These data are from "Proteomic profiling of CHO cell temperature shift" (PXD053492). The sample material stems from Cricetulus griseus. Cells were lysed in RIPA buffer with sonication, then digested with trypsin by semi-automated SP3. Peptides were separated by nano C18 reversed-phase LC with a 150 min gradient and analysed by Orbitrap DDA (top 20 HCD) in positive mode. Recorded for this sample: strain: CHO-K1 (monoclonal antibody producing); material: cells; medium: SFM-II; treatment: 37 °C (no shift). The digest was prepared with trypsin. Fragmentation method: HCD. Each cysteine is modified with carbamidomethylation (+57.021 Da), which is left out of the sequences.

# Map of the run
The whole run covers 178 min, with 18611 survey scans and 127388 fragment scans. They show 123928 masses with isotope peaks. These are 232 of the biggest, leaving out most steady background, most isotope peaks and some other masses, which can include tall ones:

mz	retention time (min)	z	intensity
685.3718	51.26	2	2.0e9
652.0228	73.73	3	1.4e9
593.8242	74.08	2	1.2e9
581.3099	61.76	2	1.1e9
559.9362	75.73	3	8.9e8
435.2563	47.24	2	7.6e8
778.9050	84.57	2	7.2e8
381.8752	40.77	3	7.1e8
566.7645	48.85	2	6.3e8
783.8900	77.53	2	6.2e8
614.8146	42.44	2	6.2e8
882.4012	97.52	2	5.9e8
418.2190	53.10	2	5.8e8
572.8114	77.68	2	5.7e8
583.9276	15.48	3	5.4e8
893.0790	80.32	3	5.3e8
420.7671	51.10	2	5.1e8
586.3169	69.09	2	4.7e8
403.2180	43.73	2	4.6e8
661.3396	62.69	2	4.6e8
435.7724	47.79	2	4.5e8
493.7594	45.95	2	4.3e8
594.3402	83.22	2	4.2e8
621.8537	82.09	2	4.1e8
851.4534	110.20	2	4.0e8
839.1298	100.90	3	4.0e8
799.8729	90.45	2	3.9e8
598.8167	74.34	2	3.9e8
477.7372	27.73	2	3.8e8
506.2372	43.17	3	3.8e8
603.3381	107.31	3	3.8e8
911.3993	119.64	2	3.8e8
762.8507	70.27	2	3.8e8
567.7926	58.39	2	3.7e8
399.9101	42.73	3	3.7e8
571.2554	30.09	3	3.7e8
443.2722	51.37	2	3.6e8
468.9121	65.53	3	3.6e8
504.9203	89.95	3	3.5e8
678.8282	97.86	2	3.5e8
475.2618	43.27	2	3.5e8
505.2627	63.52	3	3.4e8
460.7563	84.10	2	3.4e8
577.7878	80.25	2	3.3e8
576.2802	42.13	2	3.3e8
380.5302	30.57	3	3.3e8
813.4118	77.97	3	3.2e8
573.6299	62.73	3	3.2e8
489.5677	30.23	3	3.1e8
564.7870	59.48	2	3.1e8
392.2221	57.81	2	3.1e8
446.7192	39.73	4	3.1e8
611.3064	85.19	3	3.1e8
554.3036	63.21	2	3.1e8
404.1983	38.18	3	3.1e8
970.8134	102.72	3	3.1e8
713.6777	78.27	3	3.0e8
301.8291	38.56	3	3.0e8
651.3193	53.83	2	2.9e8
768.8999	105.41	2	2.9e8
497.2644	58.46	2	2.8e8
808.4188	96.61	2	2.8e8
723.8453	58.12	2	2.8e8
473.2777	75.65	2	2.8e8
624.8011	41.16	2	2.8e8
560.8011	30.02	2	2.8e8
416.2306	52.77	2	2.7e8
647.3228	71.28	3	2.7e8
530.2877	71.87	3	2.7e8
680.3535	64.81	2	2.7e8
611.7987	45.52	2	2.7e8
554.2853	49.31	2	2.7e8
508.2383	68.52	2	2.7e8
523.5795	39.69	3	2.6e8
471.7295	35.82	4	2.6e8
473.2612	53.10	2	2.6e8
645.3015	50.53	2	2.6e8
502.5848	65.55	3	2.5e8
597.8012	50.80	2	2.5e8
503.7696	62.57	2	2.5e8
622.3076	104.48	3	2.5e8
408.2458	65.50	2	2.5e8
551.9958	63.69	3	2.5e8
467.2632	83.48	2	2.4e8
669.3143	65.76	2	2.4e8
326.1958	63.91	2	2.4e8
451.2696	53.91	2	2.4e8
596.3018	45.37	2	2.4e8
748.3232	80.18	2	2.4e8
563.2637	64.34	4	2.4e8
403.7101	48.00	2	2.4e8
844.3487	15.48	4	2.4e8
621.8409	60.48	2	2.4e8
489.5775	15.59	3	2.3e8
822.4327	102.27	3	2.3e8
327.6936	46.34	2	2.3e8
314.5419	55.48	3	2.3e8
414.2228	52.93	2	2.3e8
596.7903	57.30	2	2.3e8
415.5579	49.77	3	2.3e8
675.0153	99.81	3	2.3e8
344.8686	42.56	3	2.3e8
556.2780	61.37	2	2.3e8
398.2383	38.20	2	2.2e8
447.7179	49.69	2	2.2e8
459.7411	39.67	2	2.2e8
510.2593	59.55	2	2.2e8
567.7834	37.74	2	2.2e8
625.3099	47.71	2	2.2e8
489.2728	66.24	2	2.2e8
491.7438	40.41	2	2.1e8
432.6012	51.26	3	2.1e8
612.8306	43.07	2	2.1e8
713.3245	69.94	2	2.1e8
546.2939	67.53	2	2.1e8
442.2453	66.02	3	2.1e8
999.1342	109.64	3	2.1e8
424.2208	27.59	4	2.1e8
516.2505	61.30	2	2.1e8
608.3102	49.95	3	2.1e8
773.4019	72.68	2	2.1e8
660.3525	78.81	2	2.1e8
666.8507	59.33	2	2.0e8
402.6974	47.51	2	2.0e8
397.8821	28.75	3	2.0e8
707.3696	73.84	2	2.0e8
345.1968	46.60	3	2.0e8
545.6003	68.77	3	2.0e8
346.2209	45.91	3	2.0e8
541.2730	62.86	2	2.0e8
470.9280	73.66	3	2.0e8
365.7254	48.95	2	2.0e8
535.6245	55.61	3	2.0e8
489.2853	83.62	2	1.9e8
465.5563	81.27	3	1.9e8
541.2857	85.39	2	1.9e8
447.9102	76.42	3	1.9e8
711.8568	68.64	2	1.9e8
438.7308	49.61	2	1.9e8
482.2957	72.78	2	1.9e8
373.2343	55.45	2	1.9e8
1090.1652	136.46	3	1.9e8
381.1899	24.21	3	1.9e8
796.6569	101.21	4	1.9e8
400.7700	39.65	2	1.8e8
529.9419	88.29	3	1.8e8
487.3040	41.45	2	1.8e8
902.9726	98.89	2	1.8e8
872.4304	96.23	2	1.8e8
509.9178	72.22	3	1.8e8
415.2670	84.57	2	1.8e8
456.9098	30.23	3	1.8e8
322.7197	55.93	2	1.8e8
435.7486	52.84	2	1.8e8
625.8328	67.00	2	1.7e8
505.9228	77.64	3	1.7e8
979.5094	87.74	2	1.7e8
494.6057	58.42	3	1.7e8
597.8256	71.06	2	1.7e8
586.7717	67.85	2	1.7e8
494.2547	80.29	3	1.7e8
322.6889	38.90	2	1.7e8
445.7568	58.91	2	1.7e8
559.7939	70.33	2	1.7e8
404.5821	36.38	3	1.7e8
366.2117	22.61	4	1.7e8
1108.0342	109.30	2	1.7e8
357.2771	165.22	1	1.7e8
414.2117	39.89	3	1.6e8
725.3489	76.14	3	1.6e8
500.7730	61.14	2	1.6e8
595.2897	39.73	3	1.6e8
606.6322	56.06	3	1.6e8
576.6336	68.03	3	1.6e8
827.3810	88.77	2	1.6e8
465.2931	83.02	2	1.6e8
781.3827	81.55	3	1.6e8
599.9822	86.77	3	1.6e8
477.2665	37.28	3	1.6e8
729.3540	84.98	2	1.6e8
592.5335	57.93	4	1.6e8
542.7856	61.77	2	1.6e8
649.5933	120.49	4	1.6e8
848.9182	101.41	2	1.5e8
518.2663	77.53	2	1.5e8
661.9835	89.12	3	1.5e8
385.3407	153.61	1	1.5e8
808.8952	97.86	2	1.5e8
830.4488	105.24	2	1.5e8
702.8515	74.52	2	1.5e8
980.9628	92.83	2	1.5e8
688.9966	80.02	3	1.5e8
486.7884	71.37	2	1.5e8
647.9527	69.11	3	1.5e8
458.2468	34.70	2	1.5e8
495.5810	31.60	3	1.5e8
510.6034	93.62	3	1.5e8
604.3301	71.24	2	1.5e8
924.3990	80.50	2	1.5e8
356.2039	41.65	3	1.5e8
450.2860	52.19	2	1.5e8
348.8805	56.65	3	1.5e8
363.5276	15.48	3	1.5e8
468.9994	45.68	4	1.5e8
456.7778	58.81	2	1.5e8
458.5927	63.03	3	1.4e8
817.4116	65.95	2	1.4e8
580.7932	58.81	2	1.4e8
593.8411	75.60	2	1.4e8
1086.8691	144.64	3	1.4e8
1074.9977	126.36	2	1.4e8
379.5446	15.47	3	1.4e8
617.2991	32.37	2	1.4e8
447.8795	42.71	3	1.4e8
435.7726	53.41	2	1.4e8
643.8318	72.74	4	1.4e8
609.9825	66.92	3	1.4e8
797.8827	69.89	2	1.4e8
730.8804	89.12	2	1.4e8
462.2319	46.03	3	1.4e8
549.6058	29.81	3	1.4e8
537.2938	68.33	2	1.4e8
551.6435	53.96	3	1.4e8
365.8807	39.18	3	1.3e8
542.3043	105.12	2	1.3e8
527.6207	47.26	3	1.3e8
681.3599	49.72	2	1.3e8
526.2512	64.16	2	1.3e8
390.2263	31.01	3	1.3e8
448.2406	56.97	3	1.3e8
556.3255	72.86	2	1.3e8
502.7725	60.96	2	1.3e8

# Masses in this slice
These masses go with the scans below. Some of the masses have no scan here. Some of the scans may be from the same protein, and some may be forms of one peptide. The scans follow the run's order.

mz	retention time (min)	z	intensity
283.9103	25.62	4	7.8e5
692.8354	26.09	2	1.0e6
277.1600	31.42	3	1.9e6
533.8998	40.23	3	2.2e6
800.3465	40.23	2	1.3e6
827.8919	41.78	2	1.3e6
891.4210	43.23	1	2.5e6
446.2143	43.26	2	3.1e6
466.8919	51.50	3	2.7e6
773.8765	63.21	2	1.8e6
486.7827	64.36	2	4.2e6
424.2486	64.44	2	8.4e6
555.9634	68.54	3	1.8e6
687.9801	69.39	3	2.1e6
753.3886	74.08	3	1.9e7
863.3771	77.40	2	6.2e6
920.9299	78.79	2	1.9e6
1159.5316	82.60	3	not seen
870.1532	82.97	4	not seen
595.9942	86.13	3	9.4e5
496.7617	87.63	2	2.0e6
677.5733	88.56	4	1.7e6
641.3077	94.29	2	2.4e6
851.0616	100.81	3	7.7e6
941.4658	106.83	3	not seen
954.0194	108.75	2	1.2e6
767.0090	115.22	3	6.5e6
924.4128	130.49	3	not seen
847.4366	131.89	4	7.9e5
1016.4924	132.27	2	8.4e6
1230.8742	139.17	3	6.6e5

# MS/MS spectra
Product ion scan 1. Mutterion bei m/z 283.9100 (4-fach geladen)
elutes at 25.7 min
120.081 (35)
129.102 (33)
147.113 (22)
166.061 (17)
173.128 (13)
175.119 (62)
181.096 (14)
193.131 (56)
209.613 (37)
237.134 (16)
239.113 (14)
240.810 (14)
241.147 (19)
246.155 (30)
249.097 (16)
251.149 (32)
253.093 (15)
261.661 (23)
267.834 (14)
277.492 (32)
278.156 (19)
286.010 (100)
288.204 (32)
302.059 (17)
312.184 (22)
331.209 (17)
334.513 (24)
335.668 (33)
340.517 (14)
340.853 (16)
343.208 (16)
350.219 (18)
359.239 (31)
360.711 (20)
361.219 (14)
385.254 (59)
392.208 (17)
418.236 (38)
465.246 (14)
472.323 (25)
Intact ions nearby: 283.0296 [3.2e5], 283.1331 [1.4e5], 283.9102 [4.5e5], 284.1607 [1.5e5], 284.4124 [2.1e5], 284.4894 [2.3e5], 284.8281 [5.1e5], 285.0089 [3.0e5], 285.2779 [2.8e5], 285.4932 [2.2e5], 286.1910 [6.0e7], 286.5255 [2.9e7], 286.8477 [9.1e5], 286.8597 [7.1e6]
Assignment: IHVIDHSGVR
ID confidence: confident
Other candidates: none in contention
Peaks accounted for: 175.12 y1; 251.15 b2; 278.16 y5++; 331.21 y3; 335.67 y6++; 340.52 y9+++; 340.85 y9+++ isotope; 350.22 b3; 392.21 y7++; 418.24 y4; 465.25 int. HVID

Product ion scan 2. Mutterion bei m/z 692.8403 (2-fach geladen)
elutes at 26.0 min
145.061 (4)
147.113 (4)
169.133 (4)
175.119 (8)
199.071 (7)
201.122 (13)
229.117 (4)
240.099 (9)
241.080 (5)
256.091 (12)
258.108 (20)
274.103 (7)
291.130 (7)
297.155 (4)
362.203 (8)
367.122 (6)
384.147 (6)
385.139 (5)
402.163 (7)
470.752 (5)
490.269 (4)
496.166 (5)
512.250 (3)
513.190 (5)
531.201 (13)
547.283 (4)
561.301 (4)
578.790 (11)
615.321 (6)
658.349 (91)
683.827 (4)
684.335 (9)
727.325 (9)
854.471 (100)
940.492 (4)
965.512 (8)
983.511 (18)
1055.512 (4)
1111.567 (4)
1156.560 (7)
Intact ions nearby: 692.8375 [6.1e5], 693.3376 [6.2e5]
Assignment: GSEQEPVPAQSQK
ID confidence: confident
Other candidates: none in contention
Peaks accounted for: 145.06 b2; 147.11 y1; 240.10 int. EQ-H2O; 256.09 b3-H2O; 258.11 int. EQ; 274.10 b3; 297.16 int. PAQ; 362.20 y3; 384.15 b4-H2O; 385.14 b4-NH3; 402.16 b4; 490.27 y4; 513.19 b5-H2O; 531.20 b5; 547.28 y10-H2O++; 561.30 y5; 658.35 y6; 683.83 prec-H2O++; 684.34 prec-NH3++; 727.33 b7; 854.47 y8; 965.51 y9-H2O; 983.51 y9; 1111.57 y10

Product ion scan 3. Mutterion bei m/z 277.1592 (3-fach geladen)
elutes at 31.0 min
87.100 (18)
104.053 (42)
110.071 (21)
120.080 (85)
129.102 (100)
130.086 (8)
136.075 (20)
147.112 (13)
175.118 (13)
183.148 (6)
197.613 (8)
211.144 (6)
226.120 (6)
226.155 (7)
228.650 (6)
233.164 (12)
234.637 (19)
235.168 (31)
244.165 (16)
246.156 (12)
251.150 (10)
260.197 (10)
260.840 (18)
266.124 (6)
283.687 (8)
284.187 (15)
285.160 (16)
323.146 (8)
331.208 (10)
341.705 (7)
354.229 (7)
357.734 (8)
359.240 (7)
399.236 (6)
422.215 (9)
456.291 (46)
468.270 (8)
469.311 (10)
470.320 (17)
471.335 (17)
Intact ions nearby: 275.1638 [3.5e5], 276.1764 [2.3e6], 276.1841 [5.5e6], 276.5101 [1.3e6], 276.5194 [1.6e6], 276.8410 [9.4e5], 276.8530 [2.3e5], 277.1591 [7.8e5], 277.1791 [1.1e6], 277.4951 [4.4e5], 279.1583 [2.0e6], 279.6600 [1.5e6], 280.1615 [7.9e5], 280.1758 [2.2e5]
Assignment: FLTHVGR
ID confidence: confident
Other candidates: none in contention
Peaks accounted for: 110.07 imm H; 120.08 imm F; 175.12 y1; 226.12 y4-NH3++; 233.16 a2; 234.64 y4++; 285.16 y5++; 331.21 y3; 341.71 y6++; 468.27 y4

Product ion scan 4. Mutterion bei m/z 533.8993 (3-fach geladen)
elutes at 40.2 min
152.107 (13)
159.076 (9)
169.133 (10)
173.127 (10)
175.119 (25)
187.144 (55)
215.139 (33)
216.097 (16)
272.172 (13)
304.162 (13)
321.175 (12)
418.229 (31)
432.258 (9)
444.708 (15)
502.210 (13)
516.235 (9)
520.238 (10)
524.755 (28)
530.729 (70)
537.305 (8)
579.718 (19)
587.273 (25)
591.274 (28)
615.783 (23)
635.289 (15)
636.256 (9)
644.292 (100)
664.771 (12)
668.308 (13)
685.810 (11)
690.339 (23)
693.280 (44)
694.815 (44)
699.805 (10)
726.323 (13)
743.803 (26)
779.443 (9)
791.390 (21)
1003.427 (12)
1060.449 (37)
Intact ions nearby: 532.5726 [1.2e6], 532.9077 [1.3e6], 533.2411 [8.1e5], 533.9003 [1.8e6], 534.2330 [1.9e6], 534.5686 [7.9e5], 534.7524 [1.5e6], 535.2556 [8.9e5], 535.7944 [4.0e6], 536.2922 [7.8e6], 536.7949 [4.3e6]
Assignment: LTGGLGDS(+79.97)EEEKER
ID confidence: confident
Other candidates: none in contention
Peaks accounted for: 159.08 int. TG; 175.12 y1; 187.14 a2; 215.14 b2; 216.10 int. TGG; 304.16 y2; 432.26 y3; 444.71 y7-H3PO4++; 530.73 y9-H3PO4++; 579.72 y9++; 587.27 y10-H3PO4++; 615.78 y11-H3PO4++; 636.26 y10++; 644.29 y12-H3PO4++; 664.77 y11++; 690.34 y5; 693.28 y12++; 694.82 y13-H3PO4++; 743.80 y13++; 1003.43 y8-H3PO4; 1060.45 y9-H3PO4

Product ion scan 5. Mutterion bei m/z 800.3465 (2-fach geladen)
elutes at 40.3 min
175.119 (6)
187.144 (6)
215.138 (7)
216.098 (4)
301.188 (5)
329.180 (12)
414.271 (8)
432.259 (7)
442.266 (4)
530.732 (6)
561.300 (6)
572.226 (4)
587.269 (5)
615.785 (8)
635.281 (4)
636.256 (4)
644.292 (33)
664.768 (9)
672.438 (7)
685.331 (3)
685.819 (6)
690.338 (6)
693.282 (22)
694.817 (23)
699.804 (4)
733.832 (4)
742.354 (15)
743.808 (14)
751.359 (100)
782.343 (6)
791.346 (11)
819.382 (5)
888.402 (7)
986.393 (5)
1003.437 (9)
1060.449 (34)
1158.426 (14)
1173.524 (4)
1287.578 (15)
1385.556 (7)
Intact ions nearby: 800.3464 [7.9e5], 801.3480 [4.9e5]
Same neutral mass as scan 4, in a different charge state and at about the same time. The peaks in common include that scan's b2, y1, y3, y5, y10++, y11++, y12++ and y13++.
Assignment: LTGGLGDS(+79.97)EEEKER
ID confidence: confident
Other candidates: none in contention
Peaks accounted for: 175.12 y1; 187.14 a2; 215.14 b2; 216.10 int. TGG; 301.19 a4; 329.18 b4; 414.27 a5; 432.26 y3; 442.27 b5; 530.73 y9-H3PO4++; 561.30 y4; 587.27 y10-H3PO4++; 615.79 y11-H3PO4++; 636.26 y10++; 644.29 y12-H3PO4++; 664.77 y11++; 690.34 y5; 693.28 y12++; 694.82 y13-H3PO4++; 743.81 y13++; 751.36 prec-H3PO4++; 791.35 prec-H2O++; 819.38 y6; 888.40 y7-H3PO4; 986.39 y7; 1003.44 y8-H3PO4; 1060.45 y9-H3PO4; 1158.43 y9; 1173.52 y10-H3PO4; 1287.58 y12-H3PO4; 1385.56 y12

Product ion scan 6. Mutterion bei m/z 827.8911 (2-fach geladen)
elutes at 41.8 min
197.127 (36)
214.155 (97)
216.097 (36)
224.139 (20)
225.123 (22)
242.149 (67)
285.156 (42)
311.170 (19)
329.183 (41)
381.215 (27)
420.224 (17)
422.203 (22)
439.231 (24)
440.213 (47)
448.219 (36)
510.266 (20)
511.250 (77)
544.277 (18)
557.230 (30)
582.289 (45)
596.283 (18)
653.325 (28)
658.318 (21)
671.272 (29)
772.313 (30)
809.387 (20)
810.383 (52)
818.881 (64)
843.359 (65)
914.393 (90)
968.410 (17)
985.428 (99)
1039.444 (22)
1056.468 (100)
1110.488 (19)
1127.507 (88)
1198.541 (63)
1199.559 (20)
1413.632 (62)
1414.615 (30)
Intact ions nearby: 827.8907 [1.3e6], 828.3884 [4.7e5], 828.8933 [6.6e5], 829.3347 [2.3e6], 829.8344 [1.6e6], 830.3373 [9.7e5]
Assignment: QLSQAAAAAATNHTADN
ID confidence: confident
Other candidates: none in contention
Peaks accounted for: 214.16 a2; 216.10 int. SQ; 224.14 b2-H2O; 225.12 b2-NH3; 242.15 b2; 285.16 int. AAAA; 311.17 b3-H2O; 329.18 b3; 439.23 b4-H2O; 440.21 b4-NH3; 510.27 b5-H2O; 511.25 b5-NH3; 557.23 y5; 582.29 b6-NH3; 653.33 b7-NH3; 671.27 y6; 772.31 y7; 818.88 prec-H2O++; 843.36 y8; 914.39 y9; 968.41 y10-NH3; 985.43 y10; 1039.44 y11-NH3; 1056.47 y11; 1127.51 y12; 1198.54 y13; 1413.63 y15

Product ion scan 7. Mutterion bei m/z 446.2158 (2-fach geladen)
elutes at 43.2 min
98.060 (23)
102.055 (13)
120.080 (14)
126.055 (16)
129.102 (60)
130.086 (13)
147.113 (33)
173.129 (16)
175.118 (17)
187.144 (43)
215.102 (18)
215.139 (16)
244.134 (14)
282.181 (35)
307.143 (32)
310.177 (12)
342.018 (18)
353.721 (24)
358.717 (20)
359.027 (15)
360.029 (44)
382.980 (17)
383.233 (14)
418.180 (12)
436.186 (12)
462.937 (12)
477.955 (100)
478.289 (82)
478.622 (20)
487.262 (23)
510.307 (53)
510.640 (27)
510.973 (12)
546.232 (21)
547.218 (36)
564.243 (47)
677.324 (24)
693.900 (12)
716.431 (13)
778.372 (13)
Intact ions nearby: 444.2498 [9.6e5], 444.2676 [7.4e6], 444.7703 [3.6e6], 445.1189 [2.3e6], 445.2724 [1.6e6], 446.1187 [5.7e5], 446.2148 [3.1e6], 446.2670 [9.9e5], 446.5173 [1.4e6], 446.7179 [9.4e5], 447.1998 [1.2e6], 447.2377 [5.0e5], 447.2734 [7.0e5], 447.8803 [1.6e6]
Assignment: (+42.01)-ATLQECK
ID confidence: confident
Other candidates: none in contention
Peaks accounted for: 102.06 imm E; 129.10 y1-H2O; 130.09 y1-NH3; 147.11 y1; 215.10 b2; 307.14 y2; 310.18 b3-H2O; 436.19 y3; 546.23 y4-H2O; 547.22 y4-NH3; 564.24 y4; 677.32 y5; 778.37 y6

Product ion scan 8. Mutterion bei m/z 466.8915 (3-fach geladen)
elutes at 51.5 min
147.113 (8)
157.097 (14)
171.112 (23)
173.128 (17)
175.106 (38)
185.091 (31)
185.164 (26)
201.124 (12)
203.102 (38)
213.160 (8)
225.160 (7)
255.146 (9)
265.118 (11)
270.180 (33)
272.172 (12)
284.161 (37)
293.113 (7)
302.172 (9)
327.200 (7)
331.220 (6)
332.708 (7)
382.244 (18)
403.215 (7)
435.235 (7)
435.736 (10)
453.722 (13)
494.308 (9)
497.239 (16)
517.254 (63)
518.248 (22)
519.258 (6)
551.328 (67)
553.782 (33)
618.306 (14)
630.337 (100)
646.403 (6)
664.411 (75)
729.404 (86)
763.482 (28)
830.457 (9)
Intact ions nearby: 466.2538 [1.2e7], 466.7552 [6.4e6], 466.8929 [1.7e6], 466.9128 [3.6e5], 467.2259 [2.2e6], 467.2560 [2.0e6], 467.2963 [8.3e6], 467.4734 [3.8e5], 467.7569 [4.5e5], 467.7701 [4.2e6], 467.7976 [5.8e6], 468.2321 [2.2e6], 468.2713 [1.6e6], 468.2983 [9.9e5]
Assignment: YELSPEAYDRR
ID confidence: fairly confident
Other candidates: none in contention
Peaks accounted for: 265.12 a2; 293.11 b2; 331.22 y2; 453.72 y7++; 497.24 y8++; 553.78 y9++; 618.31 y10++
Probable co-eluting peptide: TTVINMPR, 2+, precursor 466.25. Ions: 203.10 b2; 272.17 y2; 302.17 b3; 403.22 y3; 517.25 y4; 630.34 y5; 729.40 y6; 830.46 y7

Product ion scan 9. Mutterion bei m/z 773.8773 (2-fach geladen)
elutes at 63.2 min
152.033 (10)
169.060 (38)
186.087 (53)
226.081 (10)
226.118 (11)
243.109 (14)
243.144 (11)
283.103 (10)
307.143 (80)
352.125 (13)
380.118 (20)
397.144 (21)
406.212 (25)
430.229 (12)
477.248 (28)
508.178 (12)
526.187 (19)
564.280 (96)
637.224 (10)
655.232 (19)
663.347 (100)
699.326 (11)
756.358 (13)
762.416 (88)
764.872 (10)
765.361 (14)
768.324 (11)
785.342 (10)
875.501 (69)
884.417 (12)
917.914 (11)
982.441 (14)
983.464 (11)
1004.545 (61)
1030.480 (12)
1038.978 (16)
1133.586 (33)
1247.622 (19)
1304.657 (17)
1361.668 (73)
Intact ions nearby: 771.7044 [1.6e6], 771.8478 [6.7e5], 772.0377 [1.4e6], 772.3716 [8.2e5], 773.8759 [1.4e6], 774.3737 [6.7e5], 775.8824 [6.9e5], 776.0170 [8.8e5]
Assignment: GQGGNEELVVSAVCK
ID confidence: confident
Other candidates: none in contention
Peaks accounted for: 169.06 b2-NH3; 186.09 b2; 226.08 b3-NH3; 243.11 b3; 283.10 b4-NH3; 307.14 y2; 397.14 b5-NH3; 406.21 y3; 477.25 y4; 526.19 b6-NH3; 564.28 y5; 655.23 b7-NH3; 663.35 y6; 762.42 y7; 764.87 prec-H2O++; 765.36 prec-NH3++; 768.32 b8-NH3; 785.34 b8; 875.50 y8; 884.42 b9; 1004.55 y9; 1133.59 y10; 1247.62 y11; 1304.66 y12; 1361.67 y13

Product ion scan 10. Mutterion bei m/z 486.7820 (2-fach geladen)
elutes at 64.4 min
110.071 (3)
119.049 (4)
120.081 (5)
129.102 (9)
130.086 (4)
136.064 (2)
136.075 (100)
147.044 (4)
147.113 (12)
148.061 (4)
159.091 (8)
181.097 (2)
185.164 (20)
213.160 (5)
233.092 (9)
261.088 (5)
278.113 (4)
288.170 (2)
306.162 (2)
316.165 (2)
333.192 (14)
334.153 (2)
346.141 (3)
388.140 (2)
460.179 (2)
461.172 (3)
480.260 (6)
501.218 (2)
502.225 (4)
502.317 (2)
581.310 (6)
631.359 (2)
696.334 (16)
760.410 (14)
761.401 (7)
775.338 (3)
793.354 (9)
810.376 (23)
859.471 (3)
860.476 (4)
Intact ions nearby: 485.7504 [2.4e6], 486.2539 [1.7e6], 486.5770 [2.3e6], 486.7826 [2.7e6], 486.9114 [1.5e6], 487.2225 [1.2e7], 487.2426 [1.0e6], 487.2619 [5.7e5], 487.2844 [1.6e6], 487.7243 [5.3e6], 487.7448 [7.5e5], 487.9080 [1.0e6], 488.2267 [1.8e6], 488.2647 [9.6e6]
Assignment: LVEEELLK
ID confidence: confident
Other candidates: none in contention
Peaks accounted for: 129.10 y1-H2O; 130.09 y1-NH3; 147.11 y1; 185.16 a2; 213.16 b2; 502.32 y4; 631.36 y5; 760.41 y6; 859.47 y7

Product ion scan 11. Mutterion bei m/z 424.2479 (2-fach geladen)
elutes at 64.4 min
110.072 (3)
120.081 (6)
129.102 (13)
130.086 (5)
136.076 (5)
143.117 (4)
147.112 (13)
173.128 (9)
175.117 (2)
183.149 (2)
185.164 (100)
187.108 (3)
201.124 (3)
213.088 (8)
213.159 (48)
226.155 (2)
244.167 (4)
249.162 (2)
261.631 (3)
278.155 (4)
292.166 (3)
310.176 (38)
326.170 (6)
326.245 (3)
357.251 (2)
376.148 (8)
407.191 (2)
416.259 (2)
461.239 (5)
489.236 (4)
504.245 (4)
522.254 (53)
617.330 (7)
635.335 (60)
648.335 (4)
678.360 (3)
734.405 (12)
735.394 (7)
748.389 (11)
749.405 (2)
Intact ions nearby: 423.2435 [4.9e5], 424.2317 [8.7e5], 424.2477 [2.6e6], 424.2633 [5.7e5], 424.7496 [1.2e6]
Assignment: LVLPDYK
ID confidence: confident
Other candidates: none in contention
Peaks accounted for: 129.10 y1-H2O; 130.09 y1-NH3; 136.08 imm Y; 147.11 y1; 185.16 a2; 213.09 int. PD; 213.16 b2; 261.63 y4++; 292.17 y2-H2O; 310.18 y2; 326.17 int. LPD; 326.25 b3; 376.15 int. PDY; 407.19 y3-H2O; 489.24 int. LPDY; 504.25 y4-H2O; 522.25 y4; 617.33 y5-H2O; 635.34 y5; 734.41 y6

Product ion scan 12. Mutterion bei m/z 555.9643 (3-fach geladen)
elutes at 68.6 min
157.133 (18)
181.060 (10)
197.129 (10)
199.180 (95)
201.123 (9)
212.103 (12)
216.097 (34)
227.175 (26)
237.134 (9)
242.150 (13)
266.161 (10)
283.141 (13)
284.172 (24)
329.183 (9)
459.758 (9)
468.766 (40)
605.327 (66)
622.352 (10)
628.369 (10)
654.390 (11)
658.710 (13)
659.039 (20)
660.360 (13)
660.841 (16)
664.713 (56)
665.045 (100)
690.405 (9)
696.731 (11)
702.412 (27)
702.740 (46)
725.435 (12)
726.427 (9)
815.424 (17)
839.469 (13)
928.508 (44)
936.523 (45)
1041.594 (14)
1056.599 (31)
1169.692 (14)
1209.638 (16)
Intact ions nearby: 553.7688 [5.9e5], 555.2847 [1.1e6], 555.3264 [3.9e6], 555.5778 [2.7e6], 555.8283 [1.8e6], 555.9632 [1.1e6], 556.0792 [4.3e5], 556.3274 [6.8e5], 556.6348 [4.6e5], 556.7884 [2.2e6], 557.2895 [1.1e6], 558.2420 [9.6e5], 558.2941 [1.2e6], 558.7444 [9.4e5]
Assignment: SQLQPGDHLTDITLK
ID confidence: leaning
Other candidates: none in contention
Peaks accounted for: 216.10 b2; 329.18 b3; 605.33 y11++; 660.36 y12-H2O++; 660.84 y12-NH3++; 690.41 y6; 1209.64 y11

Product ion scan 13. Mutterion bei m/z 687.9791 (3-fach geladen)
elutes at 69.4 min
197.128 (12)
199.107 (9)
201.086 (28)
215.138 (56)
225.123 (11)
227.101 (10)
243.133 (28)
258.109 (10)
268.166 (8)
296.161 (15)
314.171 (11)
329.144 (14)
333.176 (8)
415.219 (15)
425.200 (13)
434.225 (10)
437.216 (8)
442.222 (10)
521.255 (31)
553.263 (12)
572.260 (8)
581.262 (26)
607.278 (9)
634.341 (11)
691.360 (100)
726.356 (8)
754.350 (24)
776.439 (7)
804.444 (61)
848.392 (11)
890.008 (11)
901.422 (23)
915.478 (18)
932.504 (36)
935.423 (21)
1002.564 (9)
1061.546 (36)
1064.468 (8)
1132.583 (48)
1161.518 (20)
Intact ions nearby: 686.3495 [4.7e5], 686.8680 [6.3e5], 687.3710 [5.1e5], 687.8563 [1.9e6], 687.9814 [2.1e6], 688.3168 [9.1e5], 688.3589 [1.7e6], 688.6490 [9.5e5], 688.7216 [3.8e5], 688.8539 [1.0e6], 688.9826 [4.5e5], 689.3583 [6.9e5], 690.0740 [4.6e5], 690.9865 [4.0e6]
Assignment: SEHGPVFFPESGQQDCLK
ID confidence: fairly confident
Other candidates: none in contention
Peaks accounted for: 572.26 y10-H2O++; 581.26 y10++; 607.28 b6; 726.36 a7; 754.35 b7; 848.39 y7; 901.42 b8; 935.42 y8; 1064.47 y9; 1161.52 y10
Probable co-eluting peptide: ELAEQLGLSTGEK, 2+, precursor 687.86. Ions: 243.13 b2; 314.17 b3; 333.18 y3; 434.23 y4; 521.26 y5; 634.34 y6; 691.36 y7; 804.44 y8; 932.50 y9; 1061.55 y10; 1132.58 y11

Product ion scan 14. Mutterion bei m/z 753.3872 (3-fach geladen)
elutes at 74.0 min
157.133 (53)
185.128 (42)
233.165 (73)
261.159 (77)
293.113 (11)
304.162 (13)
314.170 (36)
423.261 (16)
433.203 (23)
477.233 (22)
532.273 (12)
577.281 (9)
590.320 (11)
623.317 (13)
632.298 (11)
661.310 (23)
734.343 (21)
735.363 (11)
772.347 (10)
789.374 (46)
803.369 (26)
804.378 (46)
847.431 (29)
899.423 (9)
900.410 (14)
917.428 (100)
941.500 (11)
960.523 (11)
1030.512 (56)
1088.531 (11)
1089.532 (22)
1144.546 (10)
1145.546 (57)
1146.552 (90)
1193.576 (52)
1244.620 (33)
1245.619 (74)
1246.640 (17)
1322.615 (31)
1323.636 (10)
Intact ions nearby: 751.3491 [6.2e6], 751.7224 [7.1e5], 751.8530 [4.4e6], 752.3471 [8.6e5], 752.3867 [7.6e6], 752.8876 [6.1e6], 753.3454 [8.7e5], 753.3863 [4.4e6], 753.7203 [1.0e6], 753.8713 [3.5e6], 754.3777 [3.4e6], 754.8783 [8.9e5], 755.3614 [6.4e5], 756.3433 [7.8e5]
Assignment: IPHQEEIIGNGEQQYVYIK
ID confidence: fairly confident
Other candidates: none in contention
Peaks accounted for: 423.26 y3; 734.34 b6; 847.43 b7; 941.50 y7; 960.52 b8

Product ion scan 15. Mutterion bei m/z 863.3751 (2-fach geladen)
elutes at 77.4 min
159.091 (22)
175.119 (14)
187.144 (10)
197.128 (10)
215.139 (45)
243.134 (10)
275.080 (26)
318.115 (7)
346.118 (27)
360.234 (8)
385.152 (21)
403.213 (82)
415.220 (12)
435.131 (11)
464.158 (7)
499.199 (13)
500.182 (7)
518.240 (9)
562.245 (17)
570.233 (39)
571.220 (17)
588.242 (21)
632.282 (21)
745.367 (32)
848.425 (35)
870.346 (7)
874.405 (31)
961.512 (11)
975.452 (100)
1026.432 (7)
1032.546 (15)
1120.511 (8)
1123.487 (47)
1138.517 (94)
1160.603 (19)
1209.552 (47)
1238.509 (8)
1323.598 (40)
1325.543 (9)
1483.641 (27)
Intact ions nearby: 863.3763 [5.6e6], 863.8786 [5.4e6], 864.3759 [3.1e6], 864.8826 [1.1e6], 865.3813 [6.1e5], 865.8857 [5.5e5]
Assignment: EICNAYTELNDPMR
ID confidence: confident
Other candidates: none in contention
Peaks accounted for: 175.12 y1; 215.14 a2; 243.13 b2; 275.08 int. CN; 346.12 int. CNA; 385.15 b3-H2O; 403.21 y3; 499.20 b4-H2O; 500.18 b4-NH3; 518.24 y4; 570.23 b5-H2O; 571.22 b5-NH3; 588.24 b5; 632.28 y5; 745.37 y6; 874.41 y7; 975.45 y8; 1120.51 y9-H2O; 1138.52 y9; 1209.55 y10; 1323.60 y11; 1483.64 y12

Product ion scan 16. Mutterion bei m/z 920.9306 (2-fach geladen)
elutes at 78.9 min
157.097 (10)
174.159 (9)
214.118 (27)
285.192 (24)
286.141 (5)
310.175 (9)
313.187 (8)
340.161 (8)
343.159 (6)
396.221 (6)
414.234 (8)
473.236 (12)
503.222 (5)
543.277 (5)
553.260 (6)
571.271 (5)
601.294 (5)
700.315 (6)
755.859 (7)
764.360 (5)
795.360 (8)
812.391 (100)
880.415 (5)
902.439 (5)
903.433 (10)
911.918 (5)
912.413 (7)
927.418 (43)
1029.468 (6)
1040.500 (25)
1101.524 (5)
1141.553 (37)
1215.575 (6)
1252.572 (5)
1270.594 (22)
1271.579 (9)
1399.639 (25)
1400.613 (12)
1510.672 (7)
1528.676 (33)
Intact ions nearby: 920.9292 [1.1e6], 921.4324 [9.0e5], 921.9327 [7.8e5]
Assignment: GVGVEEETLDPNQYYK
ID confidence: confident
Other candidates: none in contention
Peaks accounted for: 157.10 b2; 214.12 b3; 285.19 a4; 286.14 int. GVE; 310.18 y2; 313.19 b4; 340.16 int. PNQ; 473.24 y3; 503.22 int. PNQY; 543.28 a6; 553.26 b6-H2O; 571.27 b6; 601.29 y4; 700.32 b7; 795.36 y6-NH3; 812.39 y6; 911.92 prec-H2O++; 912.41 prec-NH3++; 927.42 y7; 1029.47 b10; 1040.50 y8; 1141.55 y9; 1252.57 y10-H2O; 1270.59 y10; 1399.64 y11; 1510.67 y12-H2O; 1528.68 y12

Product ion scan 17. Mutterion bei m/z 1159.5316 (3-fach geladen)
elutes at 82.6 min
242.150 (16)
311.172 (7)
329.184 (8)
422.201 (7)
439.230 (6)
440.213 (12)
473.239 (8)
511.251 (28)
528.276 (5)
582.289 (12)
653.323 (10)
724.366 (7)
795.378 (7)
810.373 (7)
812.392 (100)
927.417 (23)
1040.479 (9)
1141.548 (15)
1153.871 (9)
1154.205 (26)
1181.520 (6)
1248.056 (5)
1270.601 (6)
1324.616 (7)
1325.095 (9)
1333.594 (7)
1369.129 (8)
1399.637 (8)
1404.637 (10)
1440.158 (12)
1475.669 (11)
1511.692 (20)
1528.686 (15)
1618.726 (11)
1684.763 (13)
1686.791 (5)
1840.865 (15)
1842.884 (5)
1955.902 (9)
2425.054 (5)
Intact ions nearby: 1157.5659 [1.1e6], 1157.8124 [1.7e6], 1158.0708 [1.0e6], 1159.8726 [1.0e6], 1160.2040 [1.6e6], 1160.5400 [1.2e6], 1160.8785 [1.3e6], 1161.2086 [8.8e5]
Compared with scan 16, this peptide measures about 1635.73 Da heavier. Shared peaks include scan 16's y3, y6, y7, y9, y10, y11 and y12.
Assignment: QLSQAAAAAATNHTADNGVGVEEETLDPNQYYK
ID confidence: fairly confident
Other candidates: none in contention
Peaks accounted for: 242.15 b2; 311.17 b3-H2O; 329.18 b3; 439.23 b4-H2O; 440.21 b4-NH3; 473.24 y3; 511.25 b5-NH3; 528.28 b5; 582.29 b6-NH3; 653.32 b7-NH3; 724.37 b8-NH3; 795.38 y6-NH3; 810.37 b17-NH3++; 812.39 y6; 927.42 y7; 1141.55 y9; 1153.87 prec-NH3+++; 1154.21 prec-NH3+++ isotope; 1181.52 y21-NH3++; 1270.60 y10; 1324.62 b27-NH3++; 1399.64 y11; 1528.69 y12; 1618.73 b17-H2O; 1684.76 y14; 1840.87 y16

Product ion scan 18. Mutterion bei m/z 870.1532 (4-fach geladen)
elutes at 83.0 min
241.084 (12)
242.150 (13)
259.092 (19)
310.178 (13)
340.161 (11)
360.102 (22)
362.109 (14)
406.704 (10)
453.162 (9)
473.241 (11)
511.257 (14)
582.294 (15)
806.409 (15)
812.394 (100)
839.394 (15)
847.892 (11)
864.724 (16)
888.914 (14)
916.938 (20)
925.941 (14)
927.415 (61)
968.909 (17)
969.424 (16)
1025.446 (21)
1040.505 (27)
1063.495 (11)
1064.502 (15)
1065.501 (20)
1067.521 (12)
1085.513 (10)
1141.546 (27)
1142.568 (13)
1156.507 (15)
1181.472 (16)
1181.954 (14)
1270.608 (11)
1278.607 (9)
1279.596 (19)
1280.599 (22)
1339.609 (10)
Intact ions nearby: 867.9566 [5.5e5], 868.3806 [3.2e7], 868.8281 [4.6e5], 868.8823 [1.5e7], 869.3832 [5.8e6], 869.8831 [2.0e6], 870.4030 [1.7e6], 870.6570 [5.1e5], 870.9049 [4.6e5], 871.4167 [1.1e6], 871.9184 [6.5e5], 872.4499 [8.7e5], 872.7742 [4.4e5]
Against scan 17, the neutral mass is about 1.01 Da heavier. Recurring here: that scan's b2, y3, y6, y7, y9 and y10.
Assignment: QLSQAAAAAATNHTADN(+0.98)GVGVEEETLDPNQYYK
ID confidence: tentative
Other candidates: QLSQAAAAAATN(+0.98)HTADNGVGVEEETLDPNQYYK (doubtful); Q(+0.98)LSQAAAAAATNHTADNGVGVEEETLDPNQYYK (doubtful)
Same sequence; the site is what is uncertain.
Fragments explained for the first candidate: 241.08 int. EE-H2O; 242.15 b2; 259.09 int. EE; 310.18 y2; 340.16 int. PNQ; 406.70 y6++; 473.24 y3; 511.26 b5-NH3; 582.29 b6-NH3; 812.39 y6; 847.89 b18++; 888.91 b19-NH3++; 916.94 b20-H2O++; 925.94 b20++; 927.42 y7; 969.42 y17-H2O++; 1040.51 y8; 1141.55 y9; 1270.61 y10

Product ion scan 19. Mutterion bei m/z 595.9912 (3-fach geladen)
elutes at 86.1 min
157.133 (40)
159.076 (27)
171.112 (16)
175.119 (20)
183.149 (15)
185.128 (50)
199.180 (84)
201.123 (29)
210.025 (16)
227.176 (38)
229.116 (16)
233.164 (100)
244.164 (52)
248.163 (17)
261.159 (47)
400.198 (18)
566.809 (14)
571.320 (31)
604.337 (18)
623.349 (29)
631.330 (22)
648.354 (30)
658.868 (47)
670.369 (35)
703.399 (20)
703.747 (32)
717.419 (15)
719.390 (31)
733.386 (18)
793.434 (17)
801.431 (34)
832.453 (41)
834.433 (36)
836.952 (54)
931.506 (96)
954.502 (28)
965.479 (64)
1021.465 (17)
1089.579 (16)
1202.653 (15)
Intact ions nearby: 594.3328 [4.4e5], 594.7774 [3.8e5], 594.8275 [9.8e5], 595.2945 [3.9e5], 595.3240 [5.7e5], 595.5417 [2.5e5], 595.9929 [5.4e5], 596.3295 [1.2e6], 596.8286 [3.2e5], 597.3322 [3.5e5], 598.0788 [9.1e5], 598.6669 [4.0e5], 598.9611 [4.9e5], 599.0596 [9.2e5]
Assignment: IAVYHLQELASAELTK
ID confidence: fairly confident
Other candidates: none in contention
Peaks accounted for: 157.13 a2; 185.13 b2; 248.16 y2; 400.20 int. VYH; 604.34 b11-H2O++; 631.33 y6-NH3; 648.35 y6; 670.37 y12++; 719.39 y7; 801.43 y14++; 836.95 y15++; 954.50 b8; 1089.58 y10; 1202.65 y11

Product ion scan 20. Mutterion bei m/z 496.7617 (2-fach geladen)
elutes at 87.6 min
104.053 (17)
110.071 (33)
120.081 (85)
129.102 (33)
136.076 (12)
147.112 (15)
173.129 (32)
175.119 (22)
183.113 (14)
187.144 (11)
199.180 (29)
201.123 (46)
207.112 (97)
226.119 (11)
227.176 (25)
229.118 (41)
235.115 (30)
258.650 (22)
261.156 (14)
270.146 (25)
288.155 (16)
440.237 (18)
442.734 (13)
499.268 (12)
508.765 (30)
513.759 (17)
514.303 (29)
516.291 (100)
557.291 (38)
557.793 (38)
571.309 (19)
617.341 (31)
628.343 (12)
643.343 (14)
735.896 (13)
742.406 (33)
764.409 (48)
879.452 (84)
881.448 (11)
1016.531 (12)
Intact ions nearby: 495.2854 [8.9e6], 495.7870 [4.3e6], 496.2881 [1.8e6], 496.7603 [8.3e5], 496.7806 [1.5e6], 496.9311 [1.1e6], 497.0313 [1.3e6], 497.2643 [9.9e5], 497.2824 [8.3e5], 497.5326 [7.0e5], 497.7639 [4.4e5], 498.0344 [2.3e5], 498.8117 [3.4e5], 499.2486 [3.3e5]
Assignment: IDFTPPFR
ID confidence: confident
Other candidates: none in contention
Peaks accounted for: 120.08 imm F; 175.12 y1; 201.12 a2; 229.12 b2; 258.65 y4++; 499.27 y4-NH3; 516.29 y4; 617.34 y5; 764.41 y6

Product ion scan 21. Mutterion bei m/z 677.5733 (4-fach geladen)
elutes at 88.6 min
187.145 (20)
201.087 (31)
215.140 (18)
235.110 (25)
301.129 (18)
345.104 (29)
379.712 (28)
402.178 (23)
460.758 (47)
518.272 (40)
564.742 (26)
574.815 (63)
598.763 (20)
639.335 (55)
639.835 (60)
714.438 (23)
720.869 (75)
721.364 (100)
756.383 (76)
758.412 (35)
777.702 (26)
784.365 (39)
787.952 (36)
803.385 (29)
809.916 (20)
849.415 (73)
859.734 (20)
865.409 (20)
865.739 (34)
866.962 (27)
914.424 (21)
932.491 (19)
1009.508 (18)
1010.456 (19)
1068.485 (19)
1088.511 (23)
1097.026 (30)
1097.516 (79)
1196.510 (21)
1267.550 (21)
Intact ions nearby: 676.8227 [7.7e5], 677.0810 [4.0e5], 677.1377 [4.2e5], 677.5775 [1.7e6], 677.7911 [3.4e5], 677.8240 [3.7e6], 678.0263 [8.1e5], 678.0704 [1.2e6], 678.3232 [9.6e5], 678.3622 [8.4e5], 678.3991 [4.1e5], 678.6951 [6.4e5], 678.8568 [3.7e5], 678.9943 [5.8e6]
Assignment: ITYHPDGPEGEAYEIDFTPPFRR
ID confidence: confident
Other candidates: none in contention
Peaks accounted for: 187.15 a2; 201.09 int. EA; 215.14 b2; 235.11 int. AY; 301.13 int. YH; 402.18 int. TYH; 460.76 y7++; 518.27 y8++; 574.82 y9++; 598.76 b11++; 639.34 y10++; 639.84 y10++ isotope; 720.87 y11++; 721.36 y11++ isotope; 756.38 y12++; 784.37 b7; 849.42 y14++; 865.41 y22+++; 865.74 y22+++ isotope; 1010.46 b9; 1088.51 y19-NH3++; 1097.03 y19++; 1196.51 b11; 1267.55 b12

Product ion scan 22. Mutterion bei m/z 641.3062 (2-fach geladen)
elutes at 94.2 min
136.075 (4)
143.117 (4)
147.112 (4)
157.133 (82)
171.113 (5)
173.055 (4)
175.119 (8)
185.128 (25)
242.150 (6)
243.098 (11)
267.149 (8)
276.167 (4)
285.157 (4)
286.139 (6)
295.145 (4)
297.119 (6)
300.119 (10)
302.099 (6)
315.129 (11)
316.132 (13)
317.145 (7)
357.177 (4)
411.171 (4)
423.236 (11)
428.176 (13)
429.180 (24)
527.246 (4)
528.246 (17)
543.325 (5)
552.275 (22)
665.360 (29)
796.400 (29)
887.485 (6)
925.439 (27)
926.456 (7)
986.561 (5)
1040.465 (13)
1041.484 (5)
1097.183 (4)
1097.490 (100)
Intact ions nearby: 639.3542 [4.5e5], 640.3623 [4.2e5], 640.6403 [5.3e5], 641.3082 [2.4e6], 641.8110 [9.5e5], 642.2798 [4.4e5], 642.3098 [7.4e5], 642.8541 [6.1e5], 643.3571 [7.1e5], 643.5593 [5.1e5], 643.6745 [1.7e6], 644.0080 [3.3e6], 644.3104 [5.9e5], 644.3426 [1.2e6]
Assignment: ALGDEMLEFTR
ID confidence: confident
Other candidates: none in contention
Peaks accounted for: 143.12 int. LG-CO; 157.13 a2; 171.11 int. LG; 173.06 int. GD; 175.12 y1; 185.13 b2; 242.15 b3; 276.17 y2; 286.14 int. LGD; 302.10 int. GDE; 357.18 b4; 423.24 y3; 552.28 y4; 665.36 y5; 796.40 y6; 925.44 y7; 1040.47 y8; 1097.49 y9

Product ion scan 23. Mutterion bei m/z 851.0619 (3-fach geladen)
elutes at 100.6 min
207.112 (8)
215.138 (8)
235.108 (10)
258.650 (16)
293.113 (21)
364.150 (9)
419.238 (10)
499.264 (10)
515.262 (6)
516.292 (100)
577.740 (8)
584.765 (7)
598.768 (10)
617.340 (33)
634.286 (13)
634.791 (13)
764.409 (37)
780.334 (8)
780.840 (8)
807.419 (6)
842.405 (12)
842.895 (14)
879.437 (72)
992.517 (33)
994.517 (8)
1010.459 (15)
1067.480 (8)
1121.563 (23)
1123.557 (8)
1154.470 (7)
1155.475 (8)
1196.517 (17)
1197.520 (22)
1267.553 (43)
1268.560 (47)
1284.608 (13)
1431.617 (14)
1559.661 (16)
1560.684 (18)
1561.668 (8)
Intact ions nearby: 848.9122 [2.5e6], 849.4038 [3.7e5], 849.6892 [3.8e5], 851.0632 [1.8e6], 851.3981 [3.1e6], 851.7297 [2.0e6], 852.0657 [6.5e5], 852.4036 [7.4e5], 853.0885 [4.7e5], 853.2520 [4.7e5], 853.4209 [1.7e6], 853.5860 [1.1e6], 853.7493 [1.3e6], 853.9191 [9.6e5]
Compared with scan 21, the neutral mass is about 156.10 Da lighter. Recurring here: scan 21's b2, b9, b11, b11++ and b12.
Assignment: ITYHPDGPEGEAYEIDFTPPFR
ID confidence: confident
Other candidates: none in contention
Peaks accounted for: 207.11 int. AY-CO; 215.14 b2; 235.11 int. AY; 258.65 y4++; 293.11 int. YE; 364.15 int. EAY; 419.24 y3; 499.26 y4-NH3; 515.26 b4; 516.29 y4; 598.77 b11++; 617.34 y5; 634.29 b12++; 634.79 b12++ isotope; 764.41 y6; 780.33 b14++; 780.84 b14++ isotope; 879.44 y7; 992.52 y8; 1010.46 b9; 1067.48 b10; 1121.56 y9; 1196.52 b11; 1197.52 b11 isotope; 1267.55 b12; 1268.56 b12 isotope; 1284.61 y10; 1559.66 b14

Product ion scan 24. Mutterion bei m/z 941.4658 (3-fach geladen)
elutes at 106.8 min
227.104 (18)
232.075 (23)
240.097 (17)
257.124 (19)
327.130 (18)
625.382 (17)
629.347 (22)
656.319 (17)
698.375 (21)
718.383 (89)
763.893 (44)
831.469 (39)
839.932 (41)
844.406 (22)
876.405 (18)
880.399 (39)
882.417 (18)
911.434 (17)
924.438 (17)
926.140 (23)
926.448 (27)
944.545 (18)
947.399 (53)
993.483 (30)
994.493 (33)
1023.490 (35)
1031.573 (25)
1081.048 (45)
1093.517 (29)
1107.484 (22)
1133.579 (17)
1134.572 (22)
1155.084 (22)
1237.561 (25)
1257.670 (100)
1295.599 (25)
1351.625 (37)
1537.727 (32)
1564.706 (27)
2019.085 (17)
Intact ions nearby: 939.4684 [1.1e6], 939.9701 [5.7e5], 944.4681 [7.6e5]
Assignment: GCHDSPLLLSTGGPGDPESLLGTVSQAR as its M+1 isotope
ID confidence: fairly confident
Other candidates: none in contention
Peaks accounted for: 327.13 int. GPGD; 629.35 y12++; 718.38 y7; 763.89 y15++; 831.47 y8; 880.40 b8; 944.55 y9; 993.48 b9; 994.49 b9 isotope; 1031.57 y10; 1257.67 y12; 1295.60 b13; 1564.71 b16

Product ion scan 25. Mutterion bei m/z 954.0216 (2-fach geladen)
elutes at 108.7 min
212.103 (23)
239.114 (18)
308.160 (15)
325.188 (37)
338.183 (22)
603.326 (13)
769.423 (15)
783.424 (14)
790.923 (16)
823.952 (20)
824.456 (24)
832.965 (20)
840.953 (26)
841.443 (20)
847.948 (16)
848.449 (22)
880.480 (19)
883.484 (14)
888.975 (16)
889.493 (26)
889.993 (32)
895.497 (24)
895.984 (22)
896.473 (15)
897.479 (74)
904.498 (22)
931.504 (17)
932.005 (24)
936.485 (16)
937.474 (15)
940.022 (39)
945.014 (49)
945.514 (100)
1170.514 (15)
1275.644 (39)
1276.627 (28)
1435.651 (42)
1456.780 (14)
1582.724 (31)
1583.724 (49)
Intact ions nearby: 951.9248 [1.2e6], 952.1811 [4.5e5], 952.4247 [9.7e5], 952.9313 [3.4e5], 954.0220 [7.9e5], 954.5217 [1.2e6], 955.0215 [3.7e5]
Assignment: GGPILTFPARSNHDRIR
ID confidence: tentative
Other candidates: none in contention
Peaks accounted for: 212.10 b3; 325.19 b4; 783.42 b8; 897.48 y7; 945.01 prec-H2O++; 945.51 prec-NH3++

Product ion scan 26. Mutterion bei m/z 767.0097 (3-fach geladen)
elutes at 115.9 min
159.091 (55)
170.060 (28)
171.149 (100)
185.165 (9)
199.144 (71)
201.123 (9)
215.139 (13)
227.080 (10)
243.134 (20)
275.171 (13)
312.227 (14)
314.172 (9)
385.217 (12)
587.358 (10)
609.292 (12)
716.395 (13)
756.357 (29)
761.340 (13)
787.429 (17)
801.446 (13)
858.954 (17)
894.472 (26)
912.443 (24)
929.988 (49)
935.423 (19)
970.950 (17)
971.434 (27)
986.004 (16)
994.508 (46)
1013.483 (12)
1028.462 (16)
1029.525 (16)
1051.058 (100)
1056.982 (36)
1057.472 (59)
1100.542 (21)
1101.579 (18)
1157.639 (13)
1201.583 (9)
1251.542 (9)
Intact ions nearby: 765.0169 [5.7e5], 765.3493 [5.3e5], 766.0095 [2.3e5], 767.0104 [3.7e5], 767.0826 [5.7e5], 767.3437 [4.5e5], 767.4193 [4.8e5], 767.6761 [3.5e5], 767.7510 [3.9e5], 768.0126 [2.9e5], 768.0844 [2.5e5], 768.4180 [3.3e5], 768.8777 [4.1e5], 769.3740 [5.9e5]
Assignment: unidentified

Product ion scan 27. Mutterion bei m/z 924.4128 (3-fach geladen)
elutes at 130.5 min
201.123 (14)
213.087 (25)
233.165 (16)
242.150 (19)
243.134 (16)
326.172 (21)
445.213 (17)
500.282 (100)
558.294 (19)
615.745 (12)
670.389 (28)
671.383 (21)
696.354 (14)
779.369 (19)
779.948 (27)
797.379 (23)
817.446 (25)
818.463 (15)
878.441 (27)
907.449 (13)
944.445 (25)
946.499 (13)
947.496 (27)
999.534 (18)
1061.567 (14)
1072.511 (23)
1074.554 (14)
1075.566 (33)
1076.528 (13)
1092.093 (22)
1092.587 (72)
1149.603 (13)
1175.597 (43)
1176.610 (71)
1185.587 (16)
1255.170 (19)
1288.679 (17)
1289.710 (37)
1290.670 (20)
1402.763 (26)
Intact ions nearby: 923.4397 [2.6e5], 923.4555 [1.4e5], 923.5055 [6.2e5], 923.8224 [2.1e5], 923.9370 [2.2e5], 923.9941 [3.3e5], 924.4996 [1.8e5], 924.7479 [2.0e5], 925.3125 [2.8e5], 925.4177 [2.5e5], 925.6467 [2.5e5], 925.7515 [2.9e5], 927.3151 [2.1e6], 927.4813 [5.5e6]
Assignment: SPMMPENAENEGDALLQFTAEFSSR
ID confidence: tentative
Other candidates: none in contention
Peaks accounted for: 779.37 y7-H2O; 797.38 y7; 944.45 y8; 1072.51 y9; 1185.59 y10

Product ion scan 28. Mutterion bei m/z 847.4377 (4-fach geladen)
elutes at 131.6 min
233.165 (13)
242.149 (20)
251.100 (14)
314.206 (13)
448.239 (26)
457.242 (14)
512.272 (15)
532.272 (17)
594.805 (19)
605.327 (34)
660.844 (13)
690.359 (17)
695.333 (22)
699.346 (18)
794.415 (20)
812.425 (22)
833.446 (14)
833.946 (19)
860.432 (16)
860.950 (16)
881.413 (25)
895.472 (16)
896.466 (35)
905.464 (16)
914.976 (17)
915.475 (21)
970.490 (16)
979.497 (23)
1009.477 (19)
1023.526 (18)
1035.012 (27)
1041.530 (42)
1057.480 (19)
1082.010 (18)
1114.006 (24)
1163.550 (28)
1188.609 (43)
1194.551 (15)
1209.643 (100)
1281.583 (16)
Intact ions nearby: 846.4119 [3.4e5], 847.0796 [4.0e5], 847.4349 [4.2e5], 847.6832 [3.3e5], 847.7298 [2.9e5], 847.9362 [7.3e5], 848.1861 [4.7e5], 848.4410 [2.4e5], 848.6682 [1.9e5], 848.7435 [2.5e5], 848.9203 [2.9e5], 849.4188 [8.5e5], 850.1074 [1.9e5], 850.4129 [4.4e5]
Assignment: FHVDISLTQFIQEYSQLQPGDHLTDITLK
ID confidence: fairly confident
Other candidates: none in contention
Peaks accounted for: 242.15 int. IQ; 251.10 int. YS; 314.21 int. ISL; 448.24 b8-H2O++; 457.24 b8++; 594.81 b10++; 605.33 y11++; 660.84 y12-NH3++; 699.35 b6; 794.42 b7-H2O; 812.43 b7; 833.45 y15++; 833.95 y15++ isotope; 895.47 b8-H2O; 914.98 y16++; 915.48 y16++ isotope; 970.49 y17-H2O++; 979.50 y17++; 1023.53 b9-H2O; 1035.01 y18-NH3++; 1041.53 b9; 1188.61 b10; 1209.64 y11
Probable co-eluting peptide: SDPLCVLFLNTSGQQWYEVER, 3+, precursor 847.74. Ions: 532.27 y4; 695.33 y5; 881.41 y6; 1009.48 y7; 1194.55 y9; 1281.58 y10

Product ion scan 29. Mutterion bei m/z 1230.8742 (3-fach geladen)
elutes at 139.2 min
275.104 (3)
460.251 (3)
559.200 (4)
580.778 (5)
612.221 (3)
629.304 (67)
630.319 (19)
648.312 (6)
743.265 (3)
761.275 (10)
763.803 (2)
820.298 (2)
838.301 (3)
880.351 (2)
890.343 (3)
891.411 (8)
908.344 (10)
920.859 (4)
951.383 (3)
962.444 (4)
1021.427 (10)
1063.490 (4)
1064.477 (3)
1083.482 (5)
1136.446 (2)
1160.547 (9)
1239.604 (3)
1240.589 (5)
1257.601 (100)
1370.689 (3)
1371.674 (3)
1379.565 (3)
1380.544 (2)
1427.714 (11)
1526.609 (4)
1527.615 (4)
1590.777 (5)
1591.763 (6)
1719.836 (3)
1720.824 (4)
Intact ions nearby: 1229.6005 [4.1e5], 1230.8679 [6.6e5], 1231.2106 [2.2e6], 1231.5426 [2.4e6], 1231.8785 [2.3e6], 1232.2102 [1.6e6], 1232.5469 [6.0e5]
Assignment: AAGDDEAMFIDENFCTALEYGLPPTAGWGMGIDR
ID confidence: confident
Other candidates: none in contention
Peaks accounted for: 460.25 y4; 559.20 b6; 580.78 y11++; 612.22 b7-H2O; 629.30 y12++; 648.31 y6; 743.27 b8-H2O; 761.28 b8; 880.35 a9; 891.41 y8; 908.34 b9; 962.44 y9; 1021.43 b10; 1063.49 y10; 1136.45 b11; 1160.55 y11; 1239.60 y12-H2O; 1257.60 y12; 1370.69 y13; 1427.71 y14; 1526.61 b14; 1527.62 b14 isotope; 1590.78 y15

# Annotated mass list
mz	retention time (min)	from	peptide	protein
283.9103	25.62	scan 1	IHVIDHSGVR	Tbcb
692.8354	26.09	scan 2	GSEQEPVPAQSQK	Znf512
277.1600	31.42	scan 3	FLTHVGR	Hirip3
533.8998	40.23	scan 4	LTGGLGDS(+79.97)EEEKER	Hirip3
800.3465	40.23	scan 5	LTGGLGDS(+79.97)EEEKER	Hirip3
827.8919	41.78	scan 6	QLSQAAAAAATNHTADN	KARS1
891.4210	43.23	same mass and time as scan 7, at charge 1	(+42.01)-ATLQECK	KARS1
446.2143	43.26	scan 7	(+42.01)-ATLQECK	KARS1
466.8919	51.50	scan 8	YELSPEAYDRR	Tbcb
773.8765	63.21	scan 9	GQGGNEELVVSAVCK	Znf512
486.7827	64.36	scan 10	LVEEELLK	Hirip3
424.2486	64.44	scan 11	LVLPDYK	Ndufb3
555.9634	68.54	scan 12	SQLQPGDHLTDITLK (uncertain)	KARS1, if the peptide is right
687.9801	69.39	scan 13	SEHGPVFFPESGQQDCLK	Znf512
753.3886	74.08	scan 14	IPHQEEIIGNGEQQYVYIK	Lactb2
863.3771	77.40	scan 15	EICNAYTELNDPMR	KARS1
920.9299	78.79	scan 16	GVGVEEETLDPNQYYK	KARS1
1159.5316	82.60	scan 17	QLSQAAAAAATNHTADNGVGVEEETLDPNQYYK	KARS1
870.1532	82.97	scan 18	QLSQAAAAAATNHTADN(+0.98)GVGVEEETLDPNQYYK (uncertain)	KARS1, if the peptide is right
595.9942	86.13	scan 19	IAVYHLQELASAELTK	Znf512
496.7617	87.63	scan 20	IDFTPPFR	KARS1
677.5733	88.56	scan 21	ITYHPDGPEGEAYEIDFTPPFRR	KARS1
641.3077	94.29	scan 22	ALGDEMLEFTR	Hirip3
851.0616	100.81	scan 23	ITYHPDGPEGEAYEIDFTPPFR	KARS1
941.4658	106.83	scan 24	GCHDSPLLLSTGGPGDPESLLGTVSQAR as its M+1 isotope	Serine/threonine-protein kinase SIK3 (A0A8C2LEI3)
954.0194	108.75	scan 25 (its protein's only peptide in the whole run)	GGPILTFPARSNHDRIR (uncertain)	Trio, if the peptide is right (rests on one peptide)
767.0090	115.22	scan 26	unknown	-
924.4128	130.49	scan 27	SPMMPENAENEGDALLQFTAEFSSR (uncertain)	Faf1, if the peptide is right
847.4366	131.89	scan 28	FHVDISLTQFIQEYSQLQPGDHLTDITLK	KARS1
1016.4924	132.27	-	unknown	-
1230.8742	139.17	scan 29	AAGDDEAMFIDENFCTALEYGLPPTAGWGMGIDR	KARS1

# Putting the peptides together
- Scans 1 and 8: 2 peptides of Tubulin-folding cofactor B (Tbcb, A0A9J7GNU9). These scans cover residues 85-94 and 107-117 of its 244 residues.
- Scans 2, 9, 13 and 19: 4 peptides of Zinc finger protein 512 (Znf512, A0A9J7GC14). These scans cover residues 313-330, 349-364 and 530-557 of its 570 residues.
- Scans 3, 4, 5, 10 and 22: 4 peptides of HIRA-interacting protein 3 (Hirip3, G3I4I2). These scans cover residues 2-12, 33-39, 53-60 and 276-289 of its 546 residues.
- Scans 6, 7, 15, 16, 17, 20, 21, 23, 28 and 29: 10 peptides of Lysine--tRNA ligase (KARS1, P37879). These scans cover residues 2-8, 46-78, 99-127, 371-393, 494-507 and 520-553 of its 597 residues. Scans 12 and 18 may belong here too.